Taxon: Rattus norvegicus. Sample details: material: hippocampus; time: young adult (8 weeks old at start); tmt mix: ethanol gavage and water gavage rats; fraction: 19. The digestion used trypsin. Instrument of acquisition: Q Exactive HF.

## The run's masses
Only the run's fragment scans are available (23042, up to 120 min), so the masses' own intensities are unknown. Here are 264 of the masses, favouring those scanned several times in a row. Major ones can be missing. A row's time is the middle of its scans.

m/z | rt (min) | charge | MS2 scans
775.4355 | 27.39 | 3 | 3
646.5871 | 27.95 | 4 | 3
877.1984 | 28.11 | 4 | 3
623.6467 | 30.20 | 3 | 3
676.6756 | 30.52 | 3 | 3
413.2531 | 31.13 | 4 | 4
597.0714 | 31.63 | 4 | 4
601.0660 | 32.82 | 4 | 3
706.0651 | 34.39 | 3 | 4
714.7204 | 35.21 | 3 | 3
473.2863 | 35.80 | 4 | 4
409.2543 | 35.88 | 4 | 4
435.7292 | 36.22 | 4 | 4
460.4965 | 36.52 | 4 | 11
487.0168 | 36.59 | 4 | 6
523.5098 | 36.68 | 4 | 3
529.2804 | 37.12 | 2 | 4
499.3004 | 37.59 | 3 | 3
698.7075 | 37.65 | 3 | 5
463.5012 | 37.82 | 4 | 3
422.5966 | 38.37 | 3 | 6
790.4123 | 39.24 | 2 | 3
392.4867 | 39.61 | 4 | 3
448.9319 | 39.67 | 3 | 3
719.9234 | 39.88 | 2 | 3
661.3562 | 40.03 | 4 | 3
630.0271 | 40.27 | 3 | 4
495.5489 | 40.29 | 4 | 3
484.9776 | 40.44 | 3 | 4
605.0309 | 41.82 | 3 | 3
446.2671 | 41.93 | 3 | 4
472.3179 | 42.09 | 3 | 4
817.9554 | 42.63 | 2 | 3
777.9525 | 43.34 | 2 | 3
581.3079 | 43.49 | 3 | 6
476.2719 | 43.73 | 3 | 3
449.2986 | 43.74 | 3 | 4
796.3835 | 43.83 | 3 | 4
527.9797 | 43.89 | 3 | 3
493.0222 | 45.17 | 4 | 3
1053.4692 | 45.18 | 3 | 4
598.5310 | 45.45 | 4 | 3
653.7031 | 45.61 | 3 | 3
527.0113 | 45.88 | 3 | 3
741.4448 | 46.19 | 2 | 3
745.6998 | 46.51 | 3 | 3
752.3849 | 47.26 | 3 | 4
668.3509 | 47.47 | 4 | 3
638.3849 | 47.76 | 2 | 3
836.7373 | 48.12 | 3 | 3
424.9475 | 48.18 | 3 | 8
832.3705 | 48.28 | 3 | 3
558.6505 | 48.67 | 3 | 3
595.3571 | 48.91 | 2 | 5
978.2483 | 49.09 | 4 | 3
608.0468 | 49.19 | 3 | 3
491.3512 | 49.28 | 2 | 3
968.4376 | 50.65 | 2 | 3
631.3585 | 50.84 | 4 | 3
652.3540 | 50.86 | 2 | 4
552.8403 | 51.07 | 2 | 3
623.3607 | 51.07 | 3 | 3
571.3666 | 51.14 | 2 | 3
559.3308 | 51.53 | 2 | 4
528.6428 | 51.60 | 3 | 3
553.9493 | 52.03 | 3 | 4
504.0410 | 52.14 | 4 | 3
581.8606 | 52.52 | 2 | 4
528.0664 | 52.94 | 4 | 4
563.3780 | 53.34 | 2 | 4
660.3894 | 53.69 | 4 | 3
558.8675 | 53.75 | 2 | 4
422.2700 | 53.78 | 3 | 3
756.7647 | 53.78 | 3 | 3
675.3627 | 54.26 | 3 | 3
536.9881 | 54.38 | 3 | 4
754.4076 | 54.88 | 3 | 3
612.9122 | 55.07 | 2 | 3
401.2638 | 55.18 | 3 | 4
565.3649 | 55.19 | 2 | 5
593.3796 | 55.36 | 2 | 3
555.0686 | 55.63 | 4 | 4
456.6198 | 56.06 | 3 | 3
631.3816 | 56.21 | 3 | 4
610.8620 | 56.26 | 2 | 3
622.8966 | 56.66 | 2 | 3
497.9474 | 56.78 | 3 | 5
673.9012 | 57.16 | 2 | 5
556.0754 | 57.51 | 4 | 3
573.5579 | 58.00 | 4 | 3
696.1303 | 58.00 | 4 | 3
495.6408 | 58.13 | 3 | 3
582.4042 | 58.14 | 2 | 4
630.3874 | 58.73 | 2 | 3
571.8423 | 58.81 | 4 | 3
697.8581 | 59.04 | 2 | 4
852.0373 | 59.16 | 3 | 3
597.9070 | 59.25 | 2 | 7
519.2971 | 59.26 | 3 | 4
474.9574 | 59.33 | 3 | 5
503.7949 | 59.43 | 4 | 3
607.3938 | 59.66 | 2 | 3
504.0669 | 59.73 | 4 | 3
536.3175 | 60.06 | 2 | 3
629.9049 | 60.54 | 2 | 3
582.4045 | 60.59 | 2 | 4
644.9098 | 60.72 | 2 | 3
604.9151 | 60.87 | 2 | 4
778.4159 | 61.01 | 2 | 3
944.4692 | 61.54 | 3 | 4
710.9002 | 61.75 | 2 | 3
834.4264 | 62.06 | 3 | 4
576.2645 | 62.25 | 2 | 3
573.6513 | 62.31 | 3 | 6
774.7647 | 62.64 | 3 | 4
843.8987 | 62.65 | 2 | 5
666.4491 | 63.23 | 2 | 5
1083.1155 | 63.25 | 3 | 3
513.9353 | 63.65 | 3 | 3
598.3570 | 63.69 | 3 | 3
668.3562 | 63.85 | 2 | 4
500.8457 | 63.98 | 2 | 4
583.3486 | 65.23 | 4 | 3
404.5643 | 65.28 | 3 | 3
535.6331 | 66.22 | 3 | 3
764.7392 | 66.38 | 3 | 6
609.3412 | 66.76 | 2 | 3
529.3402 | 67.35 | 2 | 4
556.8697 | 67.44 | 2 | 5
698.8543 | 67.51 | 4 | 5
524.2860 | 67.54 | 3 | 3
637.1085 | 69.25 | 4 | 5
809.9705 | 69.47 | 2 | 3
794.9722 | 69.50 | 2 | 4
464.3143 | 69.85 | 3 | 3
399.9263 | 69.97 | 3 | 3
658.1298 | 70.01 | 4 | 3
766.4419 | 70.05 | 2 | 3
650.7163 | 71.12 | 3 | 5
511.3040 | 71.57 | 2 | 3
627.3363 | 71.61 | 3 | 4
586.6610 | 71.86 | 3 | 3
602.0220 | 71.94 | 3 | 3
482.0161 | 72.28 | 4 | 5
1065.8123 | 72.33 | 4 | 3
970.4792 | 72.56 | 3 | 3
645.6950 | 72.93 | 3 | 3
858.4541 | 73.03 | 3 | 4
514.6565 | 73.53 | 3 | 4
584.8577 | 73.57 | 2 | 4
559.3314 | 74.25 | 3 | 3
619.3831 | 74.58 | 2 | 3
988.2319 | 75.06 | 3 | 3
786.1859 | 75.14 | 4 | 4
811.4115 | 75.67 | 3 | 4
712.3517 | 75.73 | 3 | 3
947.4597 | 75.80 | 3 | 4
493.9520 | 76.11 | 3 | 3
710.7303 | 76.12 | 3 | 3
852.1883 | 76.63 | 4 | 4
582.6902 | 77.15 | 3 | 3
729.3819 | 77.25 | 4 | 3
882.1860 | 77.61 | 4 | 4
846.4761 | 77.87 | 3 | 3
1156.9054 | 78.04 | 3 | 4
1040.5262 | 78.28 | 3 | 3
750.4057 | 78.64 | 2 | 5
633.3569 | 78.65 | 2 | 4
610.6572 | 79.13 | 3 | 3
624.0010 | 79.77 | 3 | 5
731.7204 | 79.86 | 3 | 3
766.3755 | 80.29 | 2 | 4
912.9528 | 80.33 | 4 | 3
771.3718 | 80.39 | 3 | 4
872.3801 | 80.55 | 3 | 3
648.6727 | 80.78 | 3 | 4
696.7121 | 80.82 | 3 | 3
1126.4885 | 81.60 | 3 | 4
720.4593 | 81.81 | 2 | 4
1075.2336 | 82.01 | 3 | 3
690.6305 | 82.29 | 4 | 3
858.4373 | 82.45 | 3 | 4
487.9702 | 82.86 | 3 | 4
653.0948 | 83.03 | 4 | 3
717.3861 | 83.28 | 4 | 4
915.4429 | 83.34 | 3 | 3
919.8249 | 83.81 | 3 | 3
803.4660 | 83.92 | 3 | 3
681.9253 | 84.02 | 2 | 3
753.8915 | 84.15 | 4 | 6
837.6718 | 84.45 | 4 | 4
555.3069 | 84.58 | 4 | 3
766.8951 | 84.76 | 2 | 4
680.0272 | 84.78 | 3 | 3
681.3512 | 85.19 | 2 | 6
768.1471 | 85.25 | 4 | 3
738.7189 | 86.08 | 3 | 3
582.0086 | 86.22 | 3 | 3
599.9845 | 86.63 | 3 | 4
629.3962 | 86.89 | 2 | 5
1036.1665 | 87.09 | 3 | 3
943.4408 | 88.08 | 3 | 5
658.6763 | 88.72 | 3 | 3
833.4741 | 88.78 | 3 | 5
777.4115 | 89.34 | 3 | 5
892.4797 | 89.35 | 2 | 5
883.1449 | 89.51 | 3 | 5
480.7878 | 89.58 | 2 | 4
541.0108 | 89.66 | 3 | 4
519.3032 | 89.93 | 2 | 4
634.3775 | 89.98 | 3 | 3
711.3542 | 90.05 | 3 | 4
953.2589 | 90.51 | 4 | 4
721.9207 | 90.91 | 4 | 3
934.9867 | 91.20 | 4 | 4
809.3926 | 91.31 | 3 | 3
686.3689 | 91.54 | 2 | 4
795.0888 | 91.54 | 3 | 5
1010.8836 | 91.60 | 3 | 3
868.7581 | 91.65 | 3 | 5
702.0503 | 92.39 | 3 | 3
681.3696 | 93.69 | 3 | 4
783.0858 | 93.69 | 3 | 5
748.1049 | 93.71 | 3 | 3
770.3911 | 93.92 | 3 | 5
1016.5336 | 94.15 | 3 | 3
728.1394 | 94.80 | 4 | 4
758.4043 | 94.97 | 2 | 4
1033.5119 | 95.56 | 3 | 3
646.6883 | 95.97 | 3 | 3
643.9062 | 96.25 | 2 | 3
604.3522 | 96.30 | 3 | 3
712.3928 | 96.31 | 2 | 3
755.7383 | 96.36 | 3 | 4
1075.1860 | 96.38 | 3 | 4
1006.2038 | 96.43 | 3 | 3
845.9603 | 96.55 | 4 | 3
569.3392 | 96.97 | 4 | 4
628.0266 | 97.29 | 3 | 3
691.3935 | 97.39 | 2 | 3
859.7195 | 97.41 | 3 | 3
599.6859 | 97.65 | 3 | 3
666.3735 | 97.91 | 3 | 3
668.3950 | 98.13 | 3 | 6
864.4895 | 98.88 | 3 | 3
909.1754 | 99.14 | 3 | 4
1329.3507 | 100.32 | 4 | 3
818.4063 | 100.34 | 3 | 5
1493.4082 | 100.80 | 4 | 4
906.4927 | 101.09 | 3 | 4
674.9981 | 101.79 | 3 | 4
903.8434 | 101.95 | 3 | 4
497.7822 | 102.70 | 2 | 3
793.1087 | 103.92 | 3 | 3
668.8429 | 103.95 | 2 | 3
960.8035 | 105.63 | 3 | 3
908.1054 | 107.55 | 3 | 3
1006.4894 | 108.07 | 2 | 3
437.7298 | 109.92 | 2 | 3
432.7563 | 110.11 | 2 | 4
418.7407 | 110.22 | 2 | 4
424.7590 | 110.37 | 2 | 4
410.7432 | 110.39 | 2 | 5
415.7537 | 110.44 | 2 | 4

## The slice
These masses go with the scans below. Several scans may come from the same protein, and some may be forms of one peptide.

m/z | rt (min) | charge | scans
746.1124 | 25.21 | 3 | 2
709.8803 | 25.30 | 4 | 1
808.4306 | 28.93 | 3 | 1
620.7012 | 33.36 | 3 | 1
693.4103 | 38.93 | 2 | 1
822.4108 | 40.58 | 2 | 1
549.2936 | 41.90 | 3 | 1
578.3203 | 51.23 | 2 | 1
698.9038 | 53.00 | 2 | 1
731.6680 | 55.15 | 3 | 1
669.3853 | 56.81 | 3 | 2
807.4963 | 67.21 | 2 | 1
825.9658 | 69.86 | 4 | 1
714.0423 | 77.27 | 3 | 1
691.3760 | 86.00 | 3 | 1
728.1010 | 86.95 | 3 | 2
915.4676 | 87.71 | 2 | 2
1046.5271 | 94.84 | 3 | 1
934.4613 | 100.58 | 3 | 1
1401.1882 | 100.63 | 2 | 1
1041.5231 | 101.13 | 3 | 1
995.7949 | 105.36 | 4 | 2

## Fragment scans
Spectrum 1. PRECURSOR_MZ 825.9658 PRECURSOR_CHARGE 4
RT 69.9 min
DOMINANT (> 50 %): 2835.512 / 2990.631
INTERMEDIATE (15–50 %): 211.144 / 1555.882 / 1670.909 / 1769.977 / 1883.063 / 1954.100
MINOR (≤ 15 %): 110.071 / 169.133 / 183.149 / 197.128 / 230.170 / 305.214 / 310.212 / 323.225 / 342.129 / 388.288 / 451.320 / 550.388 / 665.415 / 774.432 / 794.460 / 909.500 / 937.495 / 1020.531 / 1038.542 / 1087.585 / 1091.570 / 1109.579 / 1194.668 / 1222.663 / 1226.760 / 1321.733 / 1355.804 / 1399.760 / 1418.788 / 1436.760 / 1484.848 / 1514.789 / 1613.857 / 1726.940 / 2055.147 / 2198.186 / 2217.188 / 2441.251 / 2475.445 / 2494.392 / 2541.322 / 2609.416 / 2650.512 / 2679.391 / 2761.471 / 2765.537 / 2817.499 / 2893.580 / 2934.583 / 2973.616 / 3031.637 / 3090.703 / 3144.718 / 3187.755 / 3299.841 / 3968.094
Proposed peptides:
1) IPVPEDK(+304.21)YTALVDAEEK(+304.21)EDVK(+304.21) (prob. 99%)
Source protein: ATP synthase peripheral stalk subunit d, mitochondrial (Atp5pd, P31399)
Fragment annotation: 183.15 is a2; 211.14 is b2; 305.21 is intact tag; 310.21 is b3; 342.13 is int PED; 451.32 is y1; 550.39 is y2; 665.42 is y3; 774.43 is int PEDK(+304.21); 794.46 is y4; 937.50 is int PEDK(+304.21)Y; 1038.54 is int PEDK(+304.21)YT; 1226.76 is y5; 1355.80 is y6; 1418.79 is b10; 1484.85 is y7; 1555.88 is y8; 1670.91 is y9; 1769.98 is y10; 1883.06 is y11; 1954.10 is y12; 2055.15 is y13; 2650.51 is y15; 2765.54 is y16; 2973.62 is y18-H2O; 3090.70 is y19; 3187.76 is y20

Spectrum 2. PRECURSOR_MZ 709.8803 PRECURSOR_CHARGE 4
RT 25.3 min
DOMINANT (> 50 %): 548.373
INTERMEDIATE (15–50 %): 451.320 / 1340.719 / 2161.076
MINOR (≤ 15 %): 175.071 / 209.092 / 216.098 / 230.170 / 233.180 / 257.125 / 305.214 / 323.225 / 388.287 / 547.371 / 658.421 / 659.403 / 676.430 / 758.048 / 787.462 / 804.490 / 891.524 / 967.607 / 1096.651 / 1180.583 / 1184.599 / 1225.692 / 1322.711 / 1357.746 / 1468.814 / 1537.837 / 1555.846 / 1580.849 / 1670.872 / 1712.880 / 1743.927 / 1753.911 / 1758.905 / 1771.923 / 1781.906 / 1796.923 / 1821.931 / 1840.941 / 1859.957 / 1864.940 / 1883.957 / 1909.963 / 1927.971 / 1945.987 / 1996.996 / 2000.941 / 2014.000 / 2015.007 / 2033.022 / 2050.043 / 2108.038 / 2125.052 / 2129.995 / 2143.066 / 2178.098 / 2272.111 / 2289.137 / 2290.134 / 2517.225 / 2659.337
Proposed peptides:
1) TEK(+304.21)EEDK(+304.21)SDTSSSQQPK(+304.21) (prob. 99%)
Source protein: Protein piccolo (Pclo, Q9JKS6)
Fragment annotation: 175.07 is int SS; 216.10 is int SQ; 257.13 is int QQ; 305.21 is intact tag; 451.32 is y1; 548.37 is y2; 658.42 is y3-H2O; 659.40 is y3-NH3; 676.43 is y3; 787.46 is y4-NH3; 804.49 is y4; 891.52 is y5; 1184.60 is b16-H2O++; 1468.81 is b7; 1537.84 is b8-H2O; 1555.85 is b8; 1670.87 is b9; 1743.93 is a10; 1753.91 is b10-H2O; 1771.92 is b10; 1840.94 is b11-H2O; 1927.97 is b12-H2O; 1945.99 is b12; 2015.01 is b13-H2O; 2033.02 is b13; 2143.07 is b14-H2O; 2161.08 is b14; 2272.11 is b15-NH3; 2289.14 is b15

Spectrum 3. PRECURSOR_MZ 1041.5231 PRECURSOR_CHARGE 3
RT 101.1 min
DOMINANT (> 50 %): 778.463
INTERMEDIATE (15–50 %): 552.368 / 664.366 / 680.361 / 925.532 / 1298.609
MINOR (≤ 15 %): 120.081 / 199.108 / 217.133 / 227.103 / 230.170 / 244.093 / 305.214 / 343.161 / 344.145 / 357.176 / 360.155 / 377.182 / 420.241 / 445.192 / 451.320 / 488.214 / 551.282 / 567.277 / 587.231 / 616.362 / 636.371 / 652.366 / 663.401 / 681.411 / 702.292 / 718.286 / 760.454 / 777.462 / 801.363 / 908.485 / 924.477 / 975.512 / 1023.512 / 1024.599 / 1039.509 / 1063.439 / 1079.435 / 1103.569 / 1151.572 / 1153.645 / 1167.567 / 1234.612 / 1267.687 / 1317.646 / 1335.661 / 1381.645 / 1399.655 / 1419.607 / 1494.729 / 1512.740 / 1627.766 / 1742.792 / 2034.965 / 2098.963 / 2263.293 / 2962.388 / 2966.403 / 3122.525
Proposed peptides:
1) (+304.21)-N(+0.98)M(+15.99)IPFDQMTIDDLNEVFPETK(+304.21) (prob. 80%)
2) (+304.21)-N(+0.98)MIPFDQM(+15.99)TIDDLNEVFPETK(+304.21) (prob. 10%)
3) (+304.21)-N(+0.98)MIP(+15.99)FDQMTIDDLNEVFPETK(+304.21) (prob. 10%)
Localization is not certain.
Source protein: ATP synthase peripheral stalk subunit d, mitochondrial (Atp5pd, P31399)
Fragment annotation (top candidate): 120.08 is imm. F; 199.11 is int PE-CO; 227.10 is int PE; 244.09 is int DQ; 305.21 is intact tag; 343.16 is int DLN; 344.15 is int IDD; 357.18 is int LNE; 360.16 is int PFD; 420.24 is b1; 445.19 is int TIDD; 451.32 is y1; 488.21 is int PFDQ; 552.37 is y2; 567.28 is b2; 616.36 is b3-CH4SO; 652.37 is a3; 663.40 is y3-H2O; 680.36 is b3; 681.41 is y3; 760.45 is y4-H2O; 778.46 is y4; 924.48 is b5; 925.53 is y5; 975.51 is b6-CH4SO; 1024.60 is y6; 1039.51 is b6; 1103.57 is b7-CH4SO; 1153.65 is y7; 1167.57 is b7; 1234.61 is b8-CH4SO; 1267.69 is y8; 1298.61 is b8; 1335.66 is b9-CH4SO; 1381.65 is b9-H2O; 1399.66 is b9; 1494.73 is b10-H2O; 1512.74 is b10; 1627.77 is b11; 1742.79 is b12; 2034.97 is b15-CH4SO; 2098.96 is b15

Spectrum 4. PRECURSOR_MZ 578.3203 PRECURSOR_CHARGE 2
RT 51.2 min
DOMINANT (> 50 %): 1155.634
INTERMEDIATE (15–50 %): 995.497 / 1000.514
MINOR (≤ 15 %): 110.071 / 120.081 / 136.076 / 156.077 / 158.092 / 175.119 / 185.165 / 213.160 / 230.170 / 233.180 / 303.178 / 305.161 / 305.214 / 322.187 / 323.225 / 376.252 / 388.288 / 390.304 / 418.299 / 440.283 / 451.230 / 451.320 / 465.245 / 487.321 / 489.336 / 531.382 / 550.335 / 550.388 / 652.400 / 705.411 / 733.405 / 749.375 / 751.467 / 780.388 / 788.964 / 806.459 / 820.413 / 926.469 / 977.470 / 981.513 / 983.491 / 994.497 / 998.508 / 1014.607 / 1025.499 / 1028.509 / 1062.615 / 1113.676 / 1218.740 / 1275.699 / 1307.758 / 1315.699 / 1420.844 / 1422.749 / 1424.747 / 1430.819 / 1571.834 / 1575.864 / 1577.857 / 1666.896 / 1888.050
Proposed peptides:
1) (+304.21)-ALTDEFR (prob. 90%)
Source protein: Acyl-CoA (8-3)-desaturase (Fads1, Q920R3)
Fragment annotation: 120.08 is imm. F; 158.09 is y1-NH3; 175.12 is y1; 305.16 is y2-NH3; 305.21 is intact tag; 322.19 is y2; 376.25 is b1; 451.23 is y3; 489.34 is b2; 705.41 is b4; 780.39 is y6; 981.51 is b6; 1155.63 is p

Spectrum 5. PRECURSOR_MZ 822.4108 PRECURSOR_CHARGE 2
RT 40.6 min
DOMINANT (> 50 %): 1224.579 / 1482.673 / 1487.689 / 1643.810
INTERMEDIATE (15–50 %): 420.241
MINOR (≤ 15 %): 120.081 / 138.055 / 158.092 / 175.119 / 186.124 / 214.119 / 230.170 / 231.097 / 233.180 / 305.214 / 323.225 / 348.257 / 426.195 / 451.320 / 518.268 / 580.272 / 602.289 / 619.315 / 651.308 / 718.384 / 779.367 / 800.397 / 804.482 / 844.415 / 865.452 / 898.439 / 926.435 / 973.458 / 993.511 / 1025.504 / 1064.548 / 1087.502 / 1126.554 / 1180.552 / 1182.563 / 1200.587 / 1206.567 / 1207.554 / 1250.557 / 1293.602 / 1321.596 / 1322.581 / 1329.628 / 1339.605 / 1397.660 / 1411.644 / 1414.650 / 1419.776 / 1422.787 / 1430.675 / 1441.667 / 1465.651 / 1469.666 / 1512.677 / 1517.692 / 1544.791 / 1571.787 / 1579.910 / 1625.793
Proposed peptides:
1) (+304.21)-N(+0.98)C(+57.02)AQFVTGSQAR (prob. 99%)
Source protein: ATP synthase peripheral stalk subunit d, mitochondrial (Atp5pd, P31399)
Fragment annotation: 120.08 is imm. F; 158.09 is y1-NH3; 175.12 is y1; 305.21 is intact tag; 420.24 is b1; 518.27 is y5; 580.27 is b2; 602.29 is y6-NH3; 619.32 is y6; 651.31 is b3; 718.38 is y7; 779.37 is b4; 865.45 is y8; 898.44 is a5; 926.44 is b5; 993.51 is y9; 1025.50 is b6; 1064.55 is y10; 1126.55 is b7; 1206.57 is y11-H2O; 1207.55 is y11-NH3; 1224.58 is y11; 1643.81 is p

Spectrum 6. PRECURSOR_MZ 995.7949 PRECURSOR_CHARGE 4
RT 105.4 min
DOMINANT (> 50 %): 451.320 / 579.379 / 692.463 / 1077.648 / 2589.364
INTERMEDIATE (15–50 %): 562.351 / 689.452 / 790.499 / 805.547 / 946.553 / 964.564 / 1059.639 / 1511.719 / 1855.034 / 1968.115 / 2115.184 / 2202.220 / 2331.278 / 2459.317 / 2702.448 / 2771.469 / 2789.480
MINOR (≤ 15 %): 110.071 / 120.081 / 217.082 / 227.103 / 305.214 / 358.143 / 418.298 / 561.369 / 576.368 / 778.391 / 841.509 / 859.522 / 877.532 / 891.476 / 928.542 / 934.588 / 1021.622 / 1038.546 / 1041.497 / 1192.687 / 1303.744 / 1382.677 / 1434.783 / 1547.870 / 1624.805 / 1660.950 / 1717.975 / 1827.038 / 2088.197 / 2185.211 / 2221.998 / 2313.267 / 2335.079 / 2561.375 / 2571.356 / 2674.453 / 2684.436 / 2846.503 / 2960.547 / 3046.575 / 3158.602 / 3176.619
Proposed peptides:
1) (+304.21)-LTGLTSSIPEMILGHLFSQEELSGNSELIQK(+304.21) (prob. 99%)
Source protein: Protein NDRG2 (Ndrg2, Q8VBU2)
Fragment annotation: 110.07 is imm. H; 120.08 is imm. F; 217.08 is int SE; 227.10 is int PE; 305.21 is intact tag; 358.14 is int PEM; 418.30 is b1; 451.32 is y1; 561.37 is y2-H2O; 562.35 is y2-NH3; 576.37 is b3; 579.38 is y2; 689.45 is b4; 692.46 is y3; 790.50 is b5; 805.55 is y4; 859.52 is b6-H2O; 877.53 is b6; 891.48 is y30++++; 934.59 is y5; 946.55 is b7-H2O; 964.56 is b7; 1021.62 is y6; 1059.64 is b8-H2O; 1077.65 is b8; 1192.69 is y8; 1303.74 is b10; 1434.78 is b11; 1547.87 is b12; 1660.95 is b13; 1717.98 is b14; 1827.04 is a15; 1855.03 is b15; 1968.12 is b16; 2115.18 is b17; 2202.22 is b18; 2313.27 is b19-NH3; 2459.32 is b20; 2571.36 is b21-NH3; 2684.44 is b22-NH3; 2771.47 is b23-NH3; 3046.58 is b26; 3158.60 is b27-NH3

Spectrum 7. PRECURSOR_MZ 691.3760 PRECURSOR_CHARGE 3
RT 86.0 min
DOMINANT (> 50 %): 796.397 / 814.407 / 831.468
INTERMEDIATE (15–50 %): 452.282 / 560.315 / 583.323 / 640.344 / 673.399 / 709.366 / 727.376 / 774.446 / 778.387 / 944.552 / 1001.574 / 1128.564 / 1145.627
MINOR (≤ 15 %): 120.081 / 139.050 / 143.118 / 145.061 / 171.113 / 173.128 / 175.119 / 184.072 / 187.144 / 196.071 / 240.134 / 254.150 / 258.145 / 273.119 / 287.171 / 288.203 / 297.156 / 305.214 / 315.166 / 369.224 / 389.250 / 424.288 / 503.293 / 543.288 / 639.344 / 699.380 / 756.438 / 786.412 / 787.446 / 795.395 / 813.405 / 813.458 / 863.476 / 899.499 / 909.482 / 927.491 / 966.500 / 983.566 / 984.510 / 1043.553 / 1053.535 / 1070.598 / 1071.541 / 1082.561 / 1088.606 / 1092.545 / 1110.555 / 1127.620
Proposed peptides:
1) (+304.21)-FMGSSLGSGLGTLGNTIR (prob. 99%)
Source protein: Protein piccolo (Pclo, Q9JKS6)
Fragment annotation: 120.08 is imm. F; 143.12 is int LG-CO; 145.06 is int GS; 171.11 is int LG; 175.12 is y1; 240.13 is int SLG-H2O; 258.15 is int SLG; 273.12 is int GNT; 288.20 is y2; 305.21 is intact tag; 315.17 is int LGSG; 389.25 is y3; 424.29 is a1; 452.28 is b1; 503.29 is y4; 543.29 is y5-NH3; 560.32 is y5; 583.32 is b2; 640.34 is b3; 673.40 is y6; 699.38 is a4; 709.37 is b4-H2O; 727.38 is b4; 756.44 is y7-H2O; 774.45 is y7; 786.41 is a5; 796.40 is b5-H2O; 813.46 is y8-H2O; 814.41 is b5; 831.47 is y8; 899.50 is a6; 909.48 is b6-H2O; 927.49 is b6; 944.55 is y9; 966.50 is b7-H2O; 983.57 is y10-H2O; 984.51 is b7; 1001.57 is y10; 1043.55 is a8; 1053.54 is b8-H2O; 1070.60 is y11-H2O; 1071.54 is b8; 1088.61 is y11; 1110.56 is b9-H2O; 1127.62 is y12-H2O; 1128.56 is b9; 1145.63 is y12

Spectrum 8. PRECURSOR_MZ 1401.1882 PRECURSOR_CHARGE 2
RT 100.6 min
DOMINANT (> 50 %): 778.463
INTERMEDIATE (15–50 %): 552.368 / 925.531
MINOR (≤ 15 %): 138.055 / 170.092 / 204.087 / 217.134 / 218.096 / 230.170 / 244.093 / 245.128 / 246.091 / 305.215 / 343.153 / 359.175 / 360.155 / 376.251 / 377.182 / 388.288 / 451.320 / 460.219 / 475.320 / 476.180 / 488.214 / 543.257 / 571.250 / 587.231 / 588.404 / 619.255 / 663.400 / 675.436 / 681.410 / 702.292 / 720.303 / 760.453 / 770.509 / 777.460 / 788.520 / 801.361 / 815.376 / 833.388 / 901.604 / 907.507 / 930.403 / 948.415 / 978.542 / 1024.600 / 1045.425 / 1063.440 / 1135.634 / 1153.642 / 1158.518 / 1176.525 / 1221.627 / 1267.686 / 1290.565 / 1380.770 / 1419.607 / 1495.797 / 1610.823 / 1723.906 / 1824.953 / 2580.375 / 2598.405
Proposed peptides:
1) NMIPFDQMTIDDLNEVFPETK(+304.21) (prob. 99%)
Source protein: ATP synthase peripheral stalk subunit d, mitochondrial (Atp5pd, P31399)
Fragment annotation: 217.13 is int PF-CO; 218.10 is a2; 244.09 is int DQ; 245.13 is int PF; 246.09 is b2; 305.22 is intact tag; 359.18 is b3; 360.16 is int PFD; 451.32 is y1; 476.18 is int DQMT; 488.21 is int PFDQ; 552.37 is y2; 619.26 is int PFDQM; 663.40 is y3-H2O; 681.41 is y3; 720.30 is int PFDQMT; 760.45 is y4-H2O; 778.46 is y4; 925.53 is y5; 1024.60 is y6; 1135.63 is y7-H2O; 1153.64 is y7; 1267.69 is y8; 1380.77 is y9; 1495.80 is y10; 1610.82 is y11; 1723.91 is y12; 1824.95 is y13

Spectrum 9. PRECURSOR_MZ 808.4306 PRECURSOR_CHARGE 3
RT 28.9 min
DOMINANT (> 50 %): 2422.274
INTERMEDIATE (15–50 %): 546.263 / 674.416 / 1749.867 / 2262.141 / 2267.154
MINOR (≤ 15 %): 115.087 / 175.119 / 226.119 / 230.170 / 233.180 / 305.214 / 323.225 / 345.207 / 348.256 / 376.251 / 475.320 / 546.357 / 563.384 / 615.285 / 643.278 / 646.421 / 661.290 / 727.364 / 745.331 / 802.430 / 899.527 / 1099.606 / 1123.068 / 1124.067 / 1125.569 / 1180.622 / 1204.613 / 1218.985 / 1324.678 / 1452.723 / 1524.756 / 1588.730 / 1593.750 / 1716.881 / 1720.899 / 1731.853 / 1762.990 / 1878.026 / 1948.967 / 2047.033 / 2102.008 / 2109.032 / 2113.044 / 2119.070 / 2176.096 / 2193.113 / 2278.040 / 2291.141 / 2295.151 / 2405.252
Proposed peptides:
1) (+304.21)-AVAQPQAEGSSK(+304.21)DGQGER (prob. 99%)
Source protein: Protein piccolo (Pclo, Q9JKS6)
Fragment annotation: 175.12 is y1; 305.21 is intact tag; 348.26 is a1; 376.25 is b1; 475.32 is b2; 546.26 is y5; 546.36 is b3; 643.28 is y6-H2O; 646.42 is a4; 661.29 is y6; 674.42 is b4; 727.36 is y11++; 802.43 is p-H2O+++; 899.53 is b6; 1099.61 is b8; 1180.62 is y8; 1324.68 is y10; 1524.76 is y12; 1731.85 is y14-H2O; 1749.87 is y14; 1762.99 is b12; 1878.03 is b13; 1948.97 is y16

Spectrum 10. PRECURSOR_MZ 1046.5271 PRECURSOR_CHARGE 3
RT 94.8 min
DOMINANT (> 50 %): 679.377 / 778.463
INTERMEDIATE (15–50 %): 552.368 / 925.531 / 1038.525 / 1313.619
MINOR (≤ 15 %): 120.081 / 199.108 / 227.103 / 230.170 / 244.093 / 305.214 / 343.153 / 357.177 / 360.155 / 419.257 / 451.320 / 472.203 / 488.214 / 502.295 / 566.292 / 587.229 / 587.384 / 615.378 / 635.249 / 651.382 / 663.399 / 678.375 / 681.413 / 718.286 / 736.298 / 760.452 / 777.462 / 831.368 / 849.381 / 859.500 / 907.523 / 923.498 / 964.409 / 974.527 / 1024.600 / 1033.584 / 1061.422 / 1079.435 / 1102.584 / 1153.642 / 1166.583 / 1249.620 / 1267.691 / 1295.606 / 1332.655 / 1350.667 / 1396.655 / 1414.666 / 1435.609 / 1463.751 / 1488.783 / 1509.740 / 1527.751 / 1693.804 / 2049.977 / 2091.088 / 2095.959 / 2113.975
Against scan 8, this peptide measures about 336.20 Da heavier. The peaks in common include that scan's y1, y2, y3, y4, y5, y6, y7 and y8.
Proposed peptides:
1) (+304.21)-NM(+15.99)IPFDQM(+15.99)TIDDLNEVFPETK(+304.21) (prob. 99%)
Source protein: ATP synthase peripheral stalk subunit d, mitochondrial (Atp5pd, P31399)
Fragment annotation: 120.08 is imm. F; 199.11 is int PE-CO; 227.10 is int PE; 244.09 is int DQ; 305.21 is intact tag; 357.18 is int LNE; 360.16 is int PFD; 419.26 is b1; 451.32 is y1; 472.20 is int DLNE; 488.21 is int PFDQ; 502.30 is b2-CH4SO; 552.37 is y2; 566.29 is b2; 615.38 is b3-CH4SO; 635.25 is int PFDQM(+15.99); 651.38 is a3; 663.40 is y3-H2O; 679.38 is b3; 681.41 is y3; 736.30 is int PFDQM(+15.99)T; 760.45 is y4-H2O; 778.46 is y4; 859.50 is b5-CH4SO; 907.52 is y5-H2O; 923.50 is b5; 925.53 is y5; 974.53 is b6-CH4SO; 1024.60 is y6; 1038.53 is b6; 1102.58 is b7-CH4SO; 1153.64 is y7; 1166.58 is b7; 1249.62 is b8-CH4SO; 1267.69 is y8; 1295.61 is b8-H2O; 1313.62 is b8; 1350.67 is b9-CH4SO; 1396.66 is b9-H2O; 1414.67 is b9; 1463.75 is b10-CH4SO; 1509.74 is b10-H2O; 1527.75 is b10; 1693.80 is b12-CH4SO; 2049.98 is b15-CH4SO; 2095.96 is b15-H2O; 2113.98 is b15

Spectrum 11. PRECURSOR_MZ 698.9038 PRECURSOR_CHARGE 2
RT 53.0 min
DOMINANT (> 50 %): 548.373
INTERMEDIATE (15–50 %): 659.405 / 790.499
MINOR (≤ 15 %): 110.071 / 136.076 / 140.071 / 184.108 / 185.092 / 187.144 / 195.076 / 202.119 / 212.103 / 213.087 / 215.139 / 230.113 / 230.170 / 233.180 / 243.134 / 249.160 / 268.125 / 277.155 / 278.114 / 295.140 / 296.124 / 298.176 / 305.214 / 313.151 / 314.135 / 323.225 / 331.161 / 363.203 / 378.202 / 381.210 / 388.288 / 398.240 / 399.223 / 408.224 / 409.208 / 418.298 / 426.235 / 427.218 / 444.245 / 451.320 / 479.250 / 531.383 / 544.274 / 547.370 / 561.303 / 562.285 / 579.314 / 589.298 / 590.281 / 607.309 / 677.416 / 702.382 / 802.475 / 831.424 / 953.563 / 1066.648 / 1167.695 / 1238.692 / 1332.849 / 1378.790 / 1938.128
Proposed peptides:
1) QTTLYLEPK(+304.21) (prob. 99%)
Source protein: Protein piccolo (Pclo, Q9JKS6)
Fragment annotation: 136.08 is imm. Y; 187.14 is int TL-CO; 202.12 is a2; 212.10 is b2-H2O; 213.09 is b2-NH3; 215.14 is int TL; 230.11 is b2; 243.13 is int LE; 249.16 is int LY-CO; 277.16 is int LY; 305.21 is intact tag; 313.15 is b3-H2O; 314.14 is b3-NH3; 331.16 is b3; 378.20 is int TLY; 426.24 is b4-H2O; 427.22 is b4-NH3; 444.25 is b4; 451.32 is y1; 479.25 is int TTLY; 548.37 is y2; 579.31 is a5; 589.30 is b5-H2O; 590.28 is b5-NH3; 607.31 is b5; 659.41 is y3-H2O; 677.42 is y3; 702.38 is b6-H2O; 790.50 is y4; 831.42 is b7-H2O; 953.56 is y5; 1066.65 is y6; 1167.70 is y7

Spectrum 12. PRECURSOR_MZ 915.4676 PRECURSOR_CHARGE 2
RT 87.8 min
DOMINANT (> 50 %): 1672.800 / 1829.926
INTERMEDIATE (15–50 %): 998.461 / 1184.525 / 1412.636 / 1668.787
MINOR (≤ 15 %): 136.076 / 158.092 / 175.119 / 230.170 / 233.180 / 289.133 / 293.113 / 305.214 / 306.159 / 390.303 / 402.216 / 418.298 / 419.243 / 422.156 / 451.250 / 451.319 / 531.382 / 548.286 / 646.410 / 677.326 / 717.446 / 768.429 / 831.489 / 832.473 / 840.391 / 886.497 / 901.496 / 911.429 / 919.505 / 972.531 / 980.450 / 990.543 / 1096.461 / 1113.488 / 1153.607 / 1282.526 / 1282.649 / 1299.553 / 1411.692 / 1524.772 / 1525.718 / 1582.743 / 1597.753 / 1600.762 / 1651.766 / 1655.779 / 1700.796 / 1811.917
Proposed peptides:
1) (+304.21)-LLDADSAYEELMR (prob. 99%)
Source protein: Protein piccolo (Pclo, Q9JKS6)
Fragment annotation: 136.08 is imm. Y; 158.09 is y1-NH3; 175.12 is y1; 289.13 is y2-NH3; 293.11 is int YE; 305.21 is intact tag; 306.16 is y2; 390.30 is a1; 402.22 is y3-NH3; 418.30 is b1; 419.24 is y3; 422.16 is int YEE; 531.38 is b2; 548.29 is y4; 646.41 is b3; 677.33 is y5; 717.45 is b4; 832.47 is b5; 840.39 is y6; 901.50 is b6-H2O; 911.43 is y7; 919.51 is b6; 972.53 is b7-H2O; 980.45 is y8-H2O; 990.54 is b7; 998.46 is y8; 1096.46 is y9-NH3; 1113.49 is y9; 1153.61 is b8; 1184.53 is y10; 1282.53 is y11-NH3; 1282.65 is b9; 1299.55 is y11; 1411.69 is b10; 1412.64 is y12; 1524.77 is b11; 1829.93 is p

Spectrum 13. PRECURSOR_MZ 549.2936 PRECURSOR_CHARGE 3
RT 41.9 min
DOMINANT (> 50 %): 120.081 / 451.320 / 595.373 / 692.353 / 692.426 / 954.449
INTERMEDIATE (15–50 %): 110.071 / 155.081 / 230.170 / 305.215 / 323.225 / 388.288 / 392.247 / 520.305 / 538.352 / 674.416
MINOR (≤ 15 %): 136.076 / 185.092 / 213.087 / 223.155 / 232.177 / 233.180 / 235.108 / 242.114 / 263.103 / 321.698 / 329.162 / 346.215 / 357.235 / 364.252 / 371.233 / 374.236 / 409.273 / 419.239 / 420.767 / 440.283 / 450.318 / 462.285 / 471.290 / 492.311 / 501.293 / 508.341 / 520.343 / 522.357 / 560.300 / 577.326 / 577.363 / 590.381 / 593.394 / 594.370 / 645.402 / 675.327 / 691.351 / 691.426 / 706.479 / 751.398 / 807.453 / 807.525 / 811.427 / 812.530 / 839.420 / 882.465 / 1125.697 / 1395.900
Proposed peptides:
1) (+304.21)-SQGDFDPGSK(+304.21) (prob. 99%)
Source protein: Angiotensin-converting enzyme (Ace, P47820)
Fragment annotation: 120.08 is imm. F; 155.08 is int PG; 185.09 is int DP-CO; 213.09 is int DP; 235.11 is int DF-CO; 242.11 is int PGS; 263.10 is int DF; 305.22 is intact tag; 364.25 is a1; 392.25 is b1; 451.32 is y1; 492.31 is a2; 520.31 is b2; 520.34 is y2-H2O; 538.35 is y2; 560.30 is b3-NH3; 577.33 is b3; 577.36 is y3-H2O; 595.37 is y3; 674.42 is y4-H2O; 675.33 is b4-NH3; 692.35 is b4; 692.43 is y4; 807.45 is y5; 811.43 is a5; 839.42 is b5; 954.45 is b6

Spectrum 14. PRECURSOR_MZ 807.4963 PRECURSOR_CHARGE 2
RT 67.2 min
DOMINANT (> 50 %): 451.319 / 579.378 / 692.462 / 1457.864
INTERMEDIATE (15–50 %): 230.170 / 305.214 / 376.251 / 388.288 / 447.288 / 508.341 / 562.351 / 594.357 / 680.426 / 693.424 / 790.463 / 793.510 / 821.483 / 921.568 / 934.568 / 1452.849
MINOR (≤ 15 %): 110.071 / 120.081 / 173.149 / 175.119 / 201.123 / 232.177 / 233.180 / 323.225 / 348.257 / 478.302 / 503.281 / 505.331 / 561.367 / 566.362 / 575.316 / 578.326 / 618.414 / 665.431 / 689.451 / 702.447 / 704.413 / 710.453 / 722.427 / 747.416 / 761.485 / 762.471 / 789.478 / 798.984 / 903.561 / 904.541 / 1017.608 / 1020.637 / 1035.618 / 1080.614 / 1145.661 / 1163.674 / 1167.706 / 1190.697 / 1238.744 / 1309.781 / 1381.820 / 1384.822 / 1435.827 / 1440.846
Proposed peptides:
1) (+304.21)-AAFVQLTQK(+304.21) (prob. 99%)
Source protein: Protein ZNF365 (Znf365, Q5PQS2)
Fragment annotation: 120.08 is imm. F; 305.21 is intact tag; 348.26 is a1; 376.25 is b1; 447.29 is b2; 451.32 is y1; 561.37 is y2-H2O; 562.35 is y2-NH3; 566.36 is a3; 579.38 is y2; 594.36 is b3; 665.43 is a4; 680.43 is y3; 693.42 is b4; 793.51 is y4; 798.98 is p-NH3++; 821.48 is b5; 903.56 is y5-H2O; 904.54 is y5-NH3; 921.57 is y5; 934.57 is b6; 1017.61 is b7-H2O; 1020.64 is y6; 1035.62 is b7; 1145.66 is b8-H2O; 1163.67 is b8; 1167.71 is y7; 1238.74 is y8

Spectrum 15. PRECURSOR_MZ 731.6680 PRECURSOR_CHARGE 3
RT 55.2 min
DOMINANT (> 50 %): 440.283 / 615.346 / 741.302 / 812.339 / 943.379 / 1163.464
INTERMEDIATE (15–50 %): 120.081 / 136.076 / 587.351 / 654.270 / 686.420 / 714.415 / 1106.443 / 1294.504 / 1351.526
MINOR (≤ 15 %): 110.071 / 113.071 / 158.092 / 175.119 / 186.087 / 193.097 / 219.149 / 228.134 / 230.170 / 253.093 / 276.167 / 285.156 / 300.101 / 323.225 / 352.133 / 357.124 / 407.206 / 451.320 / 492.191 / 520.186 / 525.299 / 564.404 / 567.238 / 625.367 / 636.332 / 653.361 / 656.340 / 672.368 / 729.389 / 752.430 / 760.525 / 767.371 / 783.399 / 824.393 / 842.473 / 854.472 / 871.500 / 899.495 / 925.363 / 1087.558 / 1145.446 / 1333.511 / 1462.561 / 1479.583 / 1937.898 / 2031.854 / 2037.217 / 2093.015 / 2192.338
Proposed peptides:
1) (+304.21)-YFVQGMGYMASSC(+57.02)MTR (prob. 99%)
Source protein: Protein NDRG2 (Ndrg2, Q8VBU2)
Fragment annotation: 120.08 is imm. F; 136.08 is imm. Y; 158.09 is y1-NH3; 175.12 is y1; 186.09 is int QG; 228.13 is int VQ; 276.17 is y2; 285.16 is int VQG; 352.13 is int MGY; 407.21 is y3; 440.28 is a1; 567.24 is y4; 587.35 is a2; 615.35 is b2; 654.27 is y5; 686.42 is a3; 714.42 is b3; 741.30 is y6; 812.34 is y7; 842.47 is b4; 871.50 is a5; 899.50 is b5; 925.36 is y8-H2O; 943.38 is y8; 1087.56 is b7; 1106.44 is y9; 1145.45 is y10-H2O; 1163.46 is y10; 1294.50 is y11; 1333.51 is y12-H2O; 1351.53 is y12; 1462.56 is y13-NH3; 1479.58 is y13

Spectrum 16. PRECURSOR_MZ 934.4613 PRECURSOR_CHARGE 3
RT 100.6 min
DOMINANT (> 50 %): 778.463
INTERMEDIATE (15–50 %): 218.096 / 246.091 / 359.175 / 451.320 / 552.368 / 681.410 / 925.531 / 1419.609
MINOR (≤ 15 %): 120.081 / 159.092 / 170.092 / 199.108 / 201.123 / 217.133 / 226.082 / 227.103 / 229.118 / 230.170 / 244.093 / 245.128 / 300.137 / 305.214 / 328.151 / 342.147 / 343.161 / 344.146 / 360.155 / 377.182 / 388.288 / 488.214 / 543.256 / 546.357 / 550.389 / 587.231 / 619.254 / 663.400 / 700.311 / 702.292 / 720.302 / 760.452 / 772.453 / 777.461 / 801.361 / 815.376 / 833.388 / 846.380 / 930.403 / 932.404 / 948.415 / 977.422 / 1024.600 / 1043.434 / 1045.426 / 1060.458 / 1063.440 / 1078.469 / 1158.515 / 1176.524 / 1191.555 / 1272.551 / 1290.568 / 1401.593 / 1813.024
The same neutral mass as scan 8, at another charge and at about the same time. Recurring here: scan 8's b2, b3, y1, y2, y3, y4, y5 and y6.
Proposed peptides:
1) NMIPFDQMTIDDLNEVFPETK(+304.21) (prob. 99%)
Source protein: ATP synthase peripheral stalk subunit d, mitochondrial (Atp5pd, P31399)
Fragment annotation: 120.08 is imm. F; 199.11 is int PE-CO; 201.12 is int ID-CO; 217.13 is int PF-CO; 218.10 is a2; 227.10 is int PE; 229.12 is int ID; 244.09 is int DQ; 245.13 is int PF; 246.09 is b2; 305.21 is intact tag; 328.15 is int PET; 342.15 is b3-NH3; 343.16 is int DLN; 344.15 is int IDD; 359.18 is b3; 360.16 is int PFD; 451.32 is y1; 488.21 is int PFDQ; 552.37 is y2; 619.25 is int PFDQM; 663.40 is y3-H2O; 681.41 is y3; 700.31 is b6-H2O; 720.30 is int PFDQMT; 760.45 is y4-H2O; 778.46 is y4; 846.38 is b7; 925.53 is y5; 977.42 is b8; 1024.60 is y6; 1060.46 is b9-H2O; 1078.47 is b9; 1191.56 is b10

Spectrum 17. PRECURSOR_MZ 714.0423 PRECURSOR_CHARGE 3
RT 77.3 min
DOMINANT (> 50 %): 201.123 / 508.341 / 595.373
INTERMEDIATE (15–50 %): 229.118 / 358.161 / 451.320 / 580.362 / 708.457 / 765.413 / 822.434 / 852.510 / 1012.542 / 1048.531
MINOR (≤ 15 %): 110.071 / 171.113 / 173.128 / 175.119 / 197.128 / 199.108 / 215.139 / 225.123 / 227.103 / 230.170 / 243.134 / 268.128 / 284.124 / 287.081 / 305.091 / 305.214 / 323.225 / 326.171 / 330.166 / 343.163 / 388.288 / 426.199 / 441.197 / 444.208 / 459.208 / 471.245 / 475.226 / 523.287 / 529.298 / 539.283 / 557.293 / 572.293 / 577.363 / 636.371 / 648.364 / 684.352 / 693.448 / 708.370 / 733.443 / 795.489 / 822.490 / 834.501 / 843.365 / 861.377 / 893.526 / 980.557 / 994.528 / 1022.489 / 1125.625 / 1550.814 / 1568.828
Proposed peptides:
1) DLELTPTSGTLC(+57.02)GSLSGK(+304.21) (prob. 99%)
Source protein: MAGUK p55 subfamily member 2 (Mpp2, D3ZAA9)
Fragment annotation: 171.11 is int TP-CO; 197.13 is int LT-H2O; 199.11 is int TP; 201.12 is a2; 215.14 is int LT; 225.12 is int LE-H2O; 229.12 is b2; 243.13 is int LE; 287.08 is int C(+57.02)GS-H2O; 305.09 is int C(+57.02)GS; 305.21 is intact tag; 330.17 is a3; 343.16 is int PTSG; 358.16 is b3; 444.21 is int PTSGT; 451.32 is y1; 471.25 is b4; 508.34 is y2; 557.29 is int PTSGTL; 572.29 is b5; 577.36 is y3-H2O; 595.37 is y3; 708.37 is p-NH3+++; 708.46 is y4; 795.49 is y5; 834.50 is y6-H2O; 852.51 is y6; 994.53 is y7-H2O; 1012.54 is y7; 1125.63 is y8; 1550.81 is y13-H2O; 1568.83 is y13

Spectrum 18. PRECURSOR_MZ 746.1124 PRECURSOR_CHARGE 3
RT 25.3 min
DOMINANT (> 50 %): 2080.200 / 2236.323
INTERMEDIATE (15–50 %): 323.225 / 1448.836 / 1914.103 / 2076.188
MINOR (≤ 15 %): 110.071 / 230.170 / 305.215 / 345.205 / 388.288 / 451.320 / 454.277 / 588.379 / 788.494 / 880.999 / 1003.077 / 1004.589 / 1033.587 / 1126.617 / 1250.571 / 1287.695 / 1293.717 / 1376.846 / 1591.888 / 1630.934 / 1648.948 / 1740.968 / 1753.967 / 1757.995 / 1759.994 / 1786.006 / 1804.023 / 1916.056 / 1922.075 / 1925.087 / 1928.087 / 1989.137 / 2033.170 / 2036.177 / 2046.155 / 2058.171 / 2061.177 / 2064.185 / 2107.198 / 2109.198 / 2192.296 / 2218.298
Proposed peptides: unassigned

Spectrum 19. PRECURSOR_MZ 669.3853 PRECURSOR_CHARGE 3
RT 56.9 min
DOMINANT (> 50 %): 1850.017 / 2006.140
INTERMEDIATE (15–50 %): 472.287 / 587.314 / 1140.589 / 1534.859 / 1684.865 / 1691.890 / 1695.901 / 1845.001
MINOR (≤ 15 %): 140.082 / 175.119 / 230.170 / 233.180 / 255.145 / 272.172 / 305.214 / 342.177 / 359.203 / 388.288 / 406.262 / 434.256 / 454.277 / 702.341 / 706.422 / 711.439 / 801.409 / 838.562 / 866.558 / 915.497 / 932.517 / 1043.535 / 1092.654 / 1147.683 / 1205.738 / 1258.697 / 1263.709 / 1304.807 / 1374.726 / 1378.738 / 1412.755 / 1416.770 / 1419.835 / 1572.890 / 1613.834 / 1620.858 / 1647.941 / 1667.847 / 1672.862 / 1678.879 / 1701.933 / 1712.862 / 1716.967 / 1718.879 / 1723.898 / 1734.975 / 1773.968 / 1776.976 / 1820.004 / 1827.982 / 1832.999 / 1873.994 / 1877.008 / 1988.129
Proposed peptides:
1) (+304.21)-EK(+304.21)PELVDDLSPR (prob. 99%)
Source protein: Protein piccolo (Pclo, Q9JKS6)
Fragment annotation: 175.12 is y1; 255.15 is y2-NH3; 272.17 is y2; 305.21 is intact tag; 342.18 is y3-NH3; 359.20 is y3; 406.26 is a1; 434.26 is b1; 454.28 is y4-H2O; 472.29 is y4; 587.31 is y5; 702.34 is y6; 801.41 is y7; 838.56 is a2; 866.56 is b2; 1043.54 is y9; 1092.65 is b4; 1140.59 is y10; 1205.74 is b5; 1304.81 is b6; 1419.84 is b7; 1534.86 is b8; 1572.89 is y11; 1647.94 is b9; 1716.97 is b10-H2O; 1734.98 is b10; 2006.14 is p

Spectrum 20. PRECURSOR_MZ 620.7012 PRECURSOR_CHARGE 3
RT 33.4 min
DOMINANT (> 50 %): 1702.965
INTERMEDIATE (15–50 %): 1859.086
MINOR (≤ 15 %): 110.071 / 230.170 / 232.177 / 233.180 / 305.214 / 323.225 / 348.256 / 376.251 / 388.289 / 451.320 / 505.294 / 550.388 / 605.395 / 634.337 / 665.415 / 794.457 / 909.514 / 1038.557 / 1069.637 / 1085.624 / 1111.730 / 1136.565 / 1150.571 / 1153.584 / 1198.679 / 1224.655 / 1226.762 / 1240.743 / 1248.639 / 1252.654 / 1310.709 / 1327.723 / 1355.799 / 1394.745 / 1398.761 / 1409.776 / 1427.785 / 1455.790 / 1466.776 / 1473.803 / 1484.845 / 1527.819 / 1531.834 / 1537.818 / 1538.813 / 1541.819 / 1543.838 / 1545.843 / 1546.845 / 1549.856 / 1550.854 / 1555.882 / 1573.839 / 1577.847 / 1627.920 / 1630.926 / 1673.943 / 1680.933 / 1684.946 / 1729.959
Against scan 1, this peptide measures about 1440.75 Da lighter. Recurring here: scan 1's y1, y2, y3, y4, y5, y6 and y7.
Proposed peptides:
1) (+304.21)-AEEK(+304.21)EDVK(+304.21) (prob. 90%)
Source protein: ATP synthase peripheral stalk subunit d, mitochondrial (Atp5pd, P31399)
Fragment annotation: 305.21 is intact tag; 348.26 is a1; 376.25 is b1; 451.32 is y1; 505.29 is b2; 550.39 is y2; 634.34 is b3; 665.42 is y3; 794.46 is y4; 1226.76 is y5; 1310.71 is b6; 1355.80 is y6; 1409.78 is b7; 1484.85 is y7

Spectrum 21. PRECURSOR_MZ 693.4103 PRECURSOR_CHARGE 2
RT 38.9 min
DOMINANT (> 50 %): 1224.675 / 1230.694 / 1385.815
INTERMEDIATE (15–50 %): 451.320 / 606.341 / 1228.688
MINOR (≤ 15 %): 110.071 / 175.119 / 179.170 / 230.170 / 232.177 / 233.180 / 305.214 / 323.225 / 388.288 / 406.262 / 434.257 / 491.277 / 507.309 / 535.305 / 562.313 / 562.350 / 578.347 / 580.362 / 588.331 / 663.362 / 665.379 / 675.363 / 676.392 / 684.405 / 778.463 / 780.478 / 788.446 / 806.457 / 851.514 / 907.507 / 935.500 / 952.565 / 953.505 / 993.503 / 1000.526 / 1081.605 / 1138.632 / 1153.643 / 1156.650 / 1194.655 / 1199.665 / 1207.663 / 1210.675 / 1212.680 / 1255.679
Proposed peptides:
1) (+304.21)-ETASIEK(+304.21) (prob. 99%)
Source protein: Protein piccolo (Pclo, Q9JKS6)
Fragment annotation: 305.21 is intact tag; 406.26 is a1; 434.26 is b1; 451.32 is y1; 507.31 is a2; 535.31 is b2; 562.35 is y2-H2O; 578.35 is a3; 580.36 is y2; 588.33 is b3-H2O; 606.34 is b3; 675.36 is b4-H2O; 684.41 is p-H2O++; 778.46 is a5; 780.48 is y4; 788.45 is b5-H2O; 806.46 is b5; 851.51 is y5; 907.51 is a6; 935.50 is b6; 952.57 is y6; 1385.82 is p

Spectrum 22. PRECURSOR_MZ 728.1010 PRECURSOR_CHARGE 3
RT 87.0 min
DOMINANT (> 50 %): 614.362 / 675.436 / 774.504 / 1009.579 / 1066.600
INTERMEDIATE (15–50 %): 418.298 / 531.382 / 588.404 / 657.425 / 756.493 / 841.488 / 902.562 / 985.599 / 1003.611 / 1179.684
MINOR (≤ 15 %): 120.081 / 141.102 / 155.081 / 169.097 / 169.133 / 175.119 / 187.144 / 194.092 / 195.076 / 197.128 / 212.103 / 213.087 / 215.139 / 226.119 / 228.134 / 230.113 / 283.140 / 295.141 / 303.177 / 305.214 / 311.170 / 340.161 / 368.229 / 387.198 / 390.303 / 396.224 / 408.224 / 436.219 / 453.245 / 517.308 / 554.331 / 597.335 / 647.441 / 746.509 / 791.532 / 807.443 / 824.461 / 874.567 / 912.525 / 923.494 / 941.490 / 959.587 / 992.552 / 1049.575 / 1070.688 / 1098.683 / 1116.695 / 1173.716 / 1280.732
Proposed peptides:
1) (+304.21)-IIGSVQTLGPANLPLTQR (prob. 99%)
Source protein: Angiotensin-converting enzyme (Ace, P47820)
Fragment annotation: 141.10 is int PA-CO; 155.08 is int GP; 169.10 is int PA; 175.12 is y1; 187.14 is int TL-CO; 197.13 is int TL-H2O; 212.10 is int QT-H2O; 215.14 is int TL; 226.12 is int GPA; 228.13 is int VQ; 230.11 is int QT; 283.14 is int PAN; 303.18 is y2; 305.21 is intact tag; 340.16 is int GPAN; 387.20 is y3-NH3; 390.30 is a1; 396.22 is int PANL; 418.30 is b1; 517.31 is y4; 531.38 is b2; 588.40 is b3; 597.34 is y5-NH3; 614.36 is y5; 647.44 is a4; 657.43 is b4-H2O; 675.44 is b4; 746.51 is a5; 756.49 is b5-H2O; 774.50 is b5; 824.46 is y7-NH3; 841.49 is y7; 874.57 is a6; 902.56 is b6; 912.53 is y8; 985.60 is b7-H2O; 992.55 is y9-NH3; 1003.61 is b7; 1009.58 is y9; 1049.58 is y10-NH3; 1066.60 is y10; 1098.68 is b8-H2O; 1116.70 is b8; 1173.72 is b9; 1179.68 is y11; 1280.73 is y12

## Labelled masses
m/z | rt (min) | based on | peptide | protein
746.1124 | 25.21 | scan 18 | unknown | -
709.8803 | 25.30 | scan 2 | TEK(+304.21)EEDK(+304.21)SDTSSSQQPK(+304.21) | Pclo
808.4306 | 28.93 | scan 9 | (+304.21)-AVAQPQAEGSSK(+304.21)DGQGER | Pclo
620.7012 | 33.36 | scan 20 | (+304.21)-AEEK(+304.21)EDVK(+304.21) | Atp5pd
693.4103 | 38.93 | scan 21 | (+304.21)-ETASIEK(+304.21) | Pclo
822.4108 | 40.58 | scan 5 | (+304.21)-N(+0.98)C(+57.02)AQFVTGSQAR | Atp5pd
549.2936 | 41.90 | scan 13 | (+304.21)-SQGDFDPGSK(+304.21) | Ace
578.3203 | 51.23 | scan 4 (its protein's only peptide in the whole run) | (+304.21)-ALTDEFR | Fads1 (rests on one peptide)
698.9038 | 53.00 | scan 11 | QTTLYLEPK(+304.21) | Pclo
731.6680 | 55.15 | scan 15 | (+304.21)-YFVQGMGYMASSC(+57.02)MTR | Ndrg2
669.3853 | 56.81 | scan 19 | (+304.21)-EK(+304.21)PELVDDLSPR | Pclo
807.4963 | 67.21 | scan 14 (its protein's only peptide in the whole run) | (+304.21)-AAFVQLTQK(+304.21) | Znf365 (rests on one peptide)
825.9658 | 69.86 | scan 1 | IPVPEDK(+304.21)YTALVDAEEK(+304.21)EDVK(+304.21) | Atp5pd
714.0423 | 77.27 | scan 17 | DLELTPTSGTLC(+57.02)GSLSGK(+304.21) | Mpp2
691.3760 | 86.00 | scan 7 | (+304.21)-FMGSSLGSGLGTLGNTIR | Pclo
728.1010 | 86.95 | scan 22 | (+304.21)-IIGSVQTLGPANLPLTQR | Ace
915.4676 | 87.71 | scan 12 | (+304.21)-LLDADSAYEELMR | Pclo
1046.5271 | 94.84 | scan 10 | (+304.21)-NM(+15.99)IPFDQM(+15.99)TIDDLNEVFPETK(+304.21) | Atp5pd
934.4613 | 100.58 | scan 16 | NMIPFDQMTIDDLNEVFPETK(+304.21) | Atp5pd
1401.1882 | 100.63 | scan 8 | NMIPFDQMTIDDLNEVFPETK(+304.21) | Atp5pd
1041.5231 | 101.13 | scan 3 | (+304.21)-N(+0.98)M(+15.99)IPFDQMTIDDLNEVFPETK(+304.21) (site uncertain) | Atp5pd
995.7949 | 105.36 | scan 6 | (+304.21)-LTGLTSSIPEMILGHLFSQEELSGNSELIQK(+304.21) | Ndrg2

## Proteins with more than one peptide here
- Scans 1, 3, 5, 8, 10, 16 and 20: 4 peptides of ATP synthase peripheral stalk subunit d, mitochondrial (Atp5pd, P31399). These scans cover residues 79-111 and 124-144 of its 161 residues.
- Scans 2, 7, 9, 11, 12, 19 and 21: 7 peptides of Protein piccolo (Pclo, Q9JKS6). These scans cover residues 1126-1132, 1265-1282, 1287-1303, 1442-1453, 2005-2017, 3911-3919 and 4201-4218 of its 5085 residues.
- Scans 6 and 15: 2 peptides of Protein NDRG2 (Ndrg2, Q8VBU2). These scans cover residues 186-216 and 309-324 of its 371 residues.
- Scans 13 and 22: 2 peptides of Angiotensin-converting enzyme (Ace, P47820). These scans cover residues 126-143 and 1113-1122 of its 1313 residues.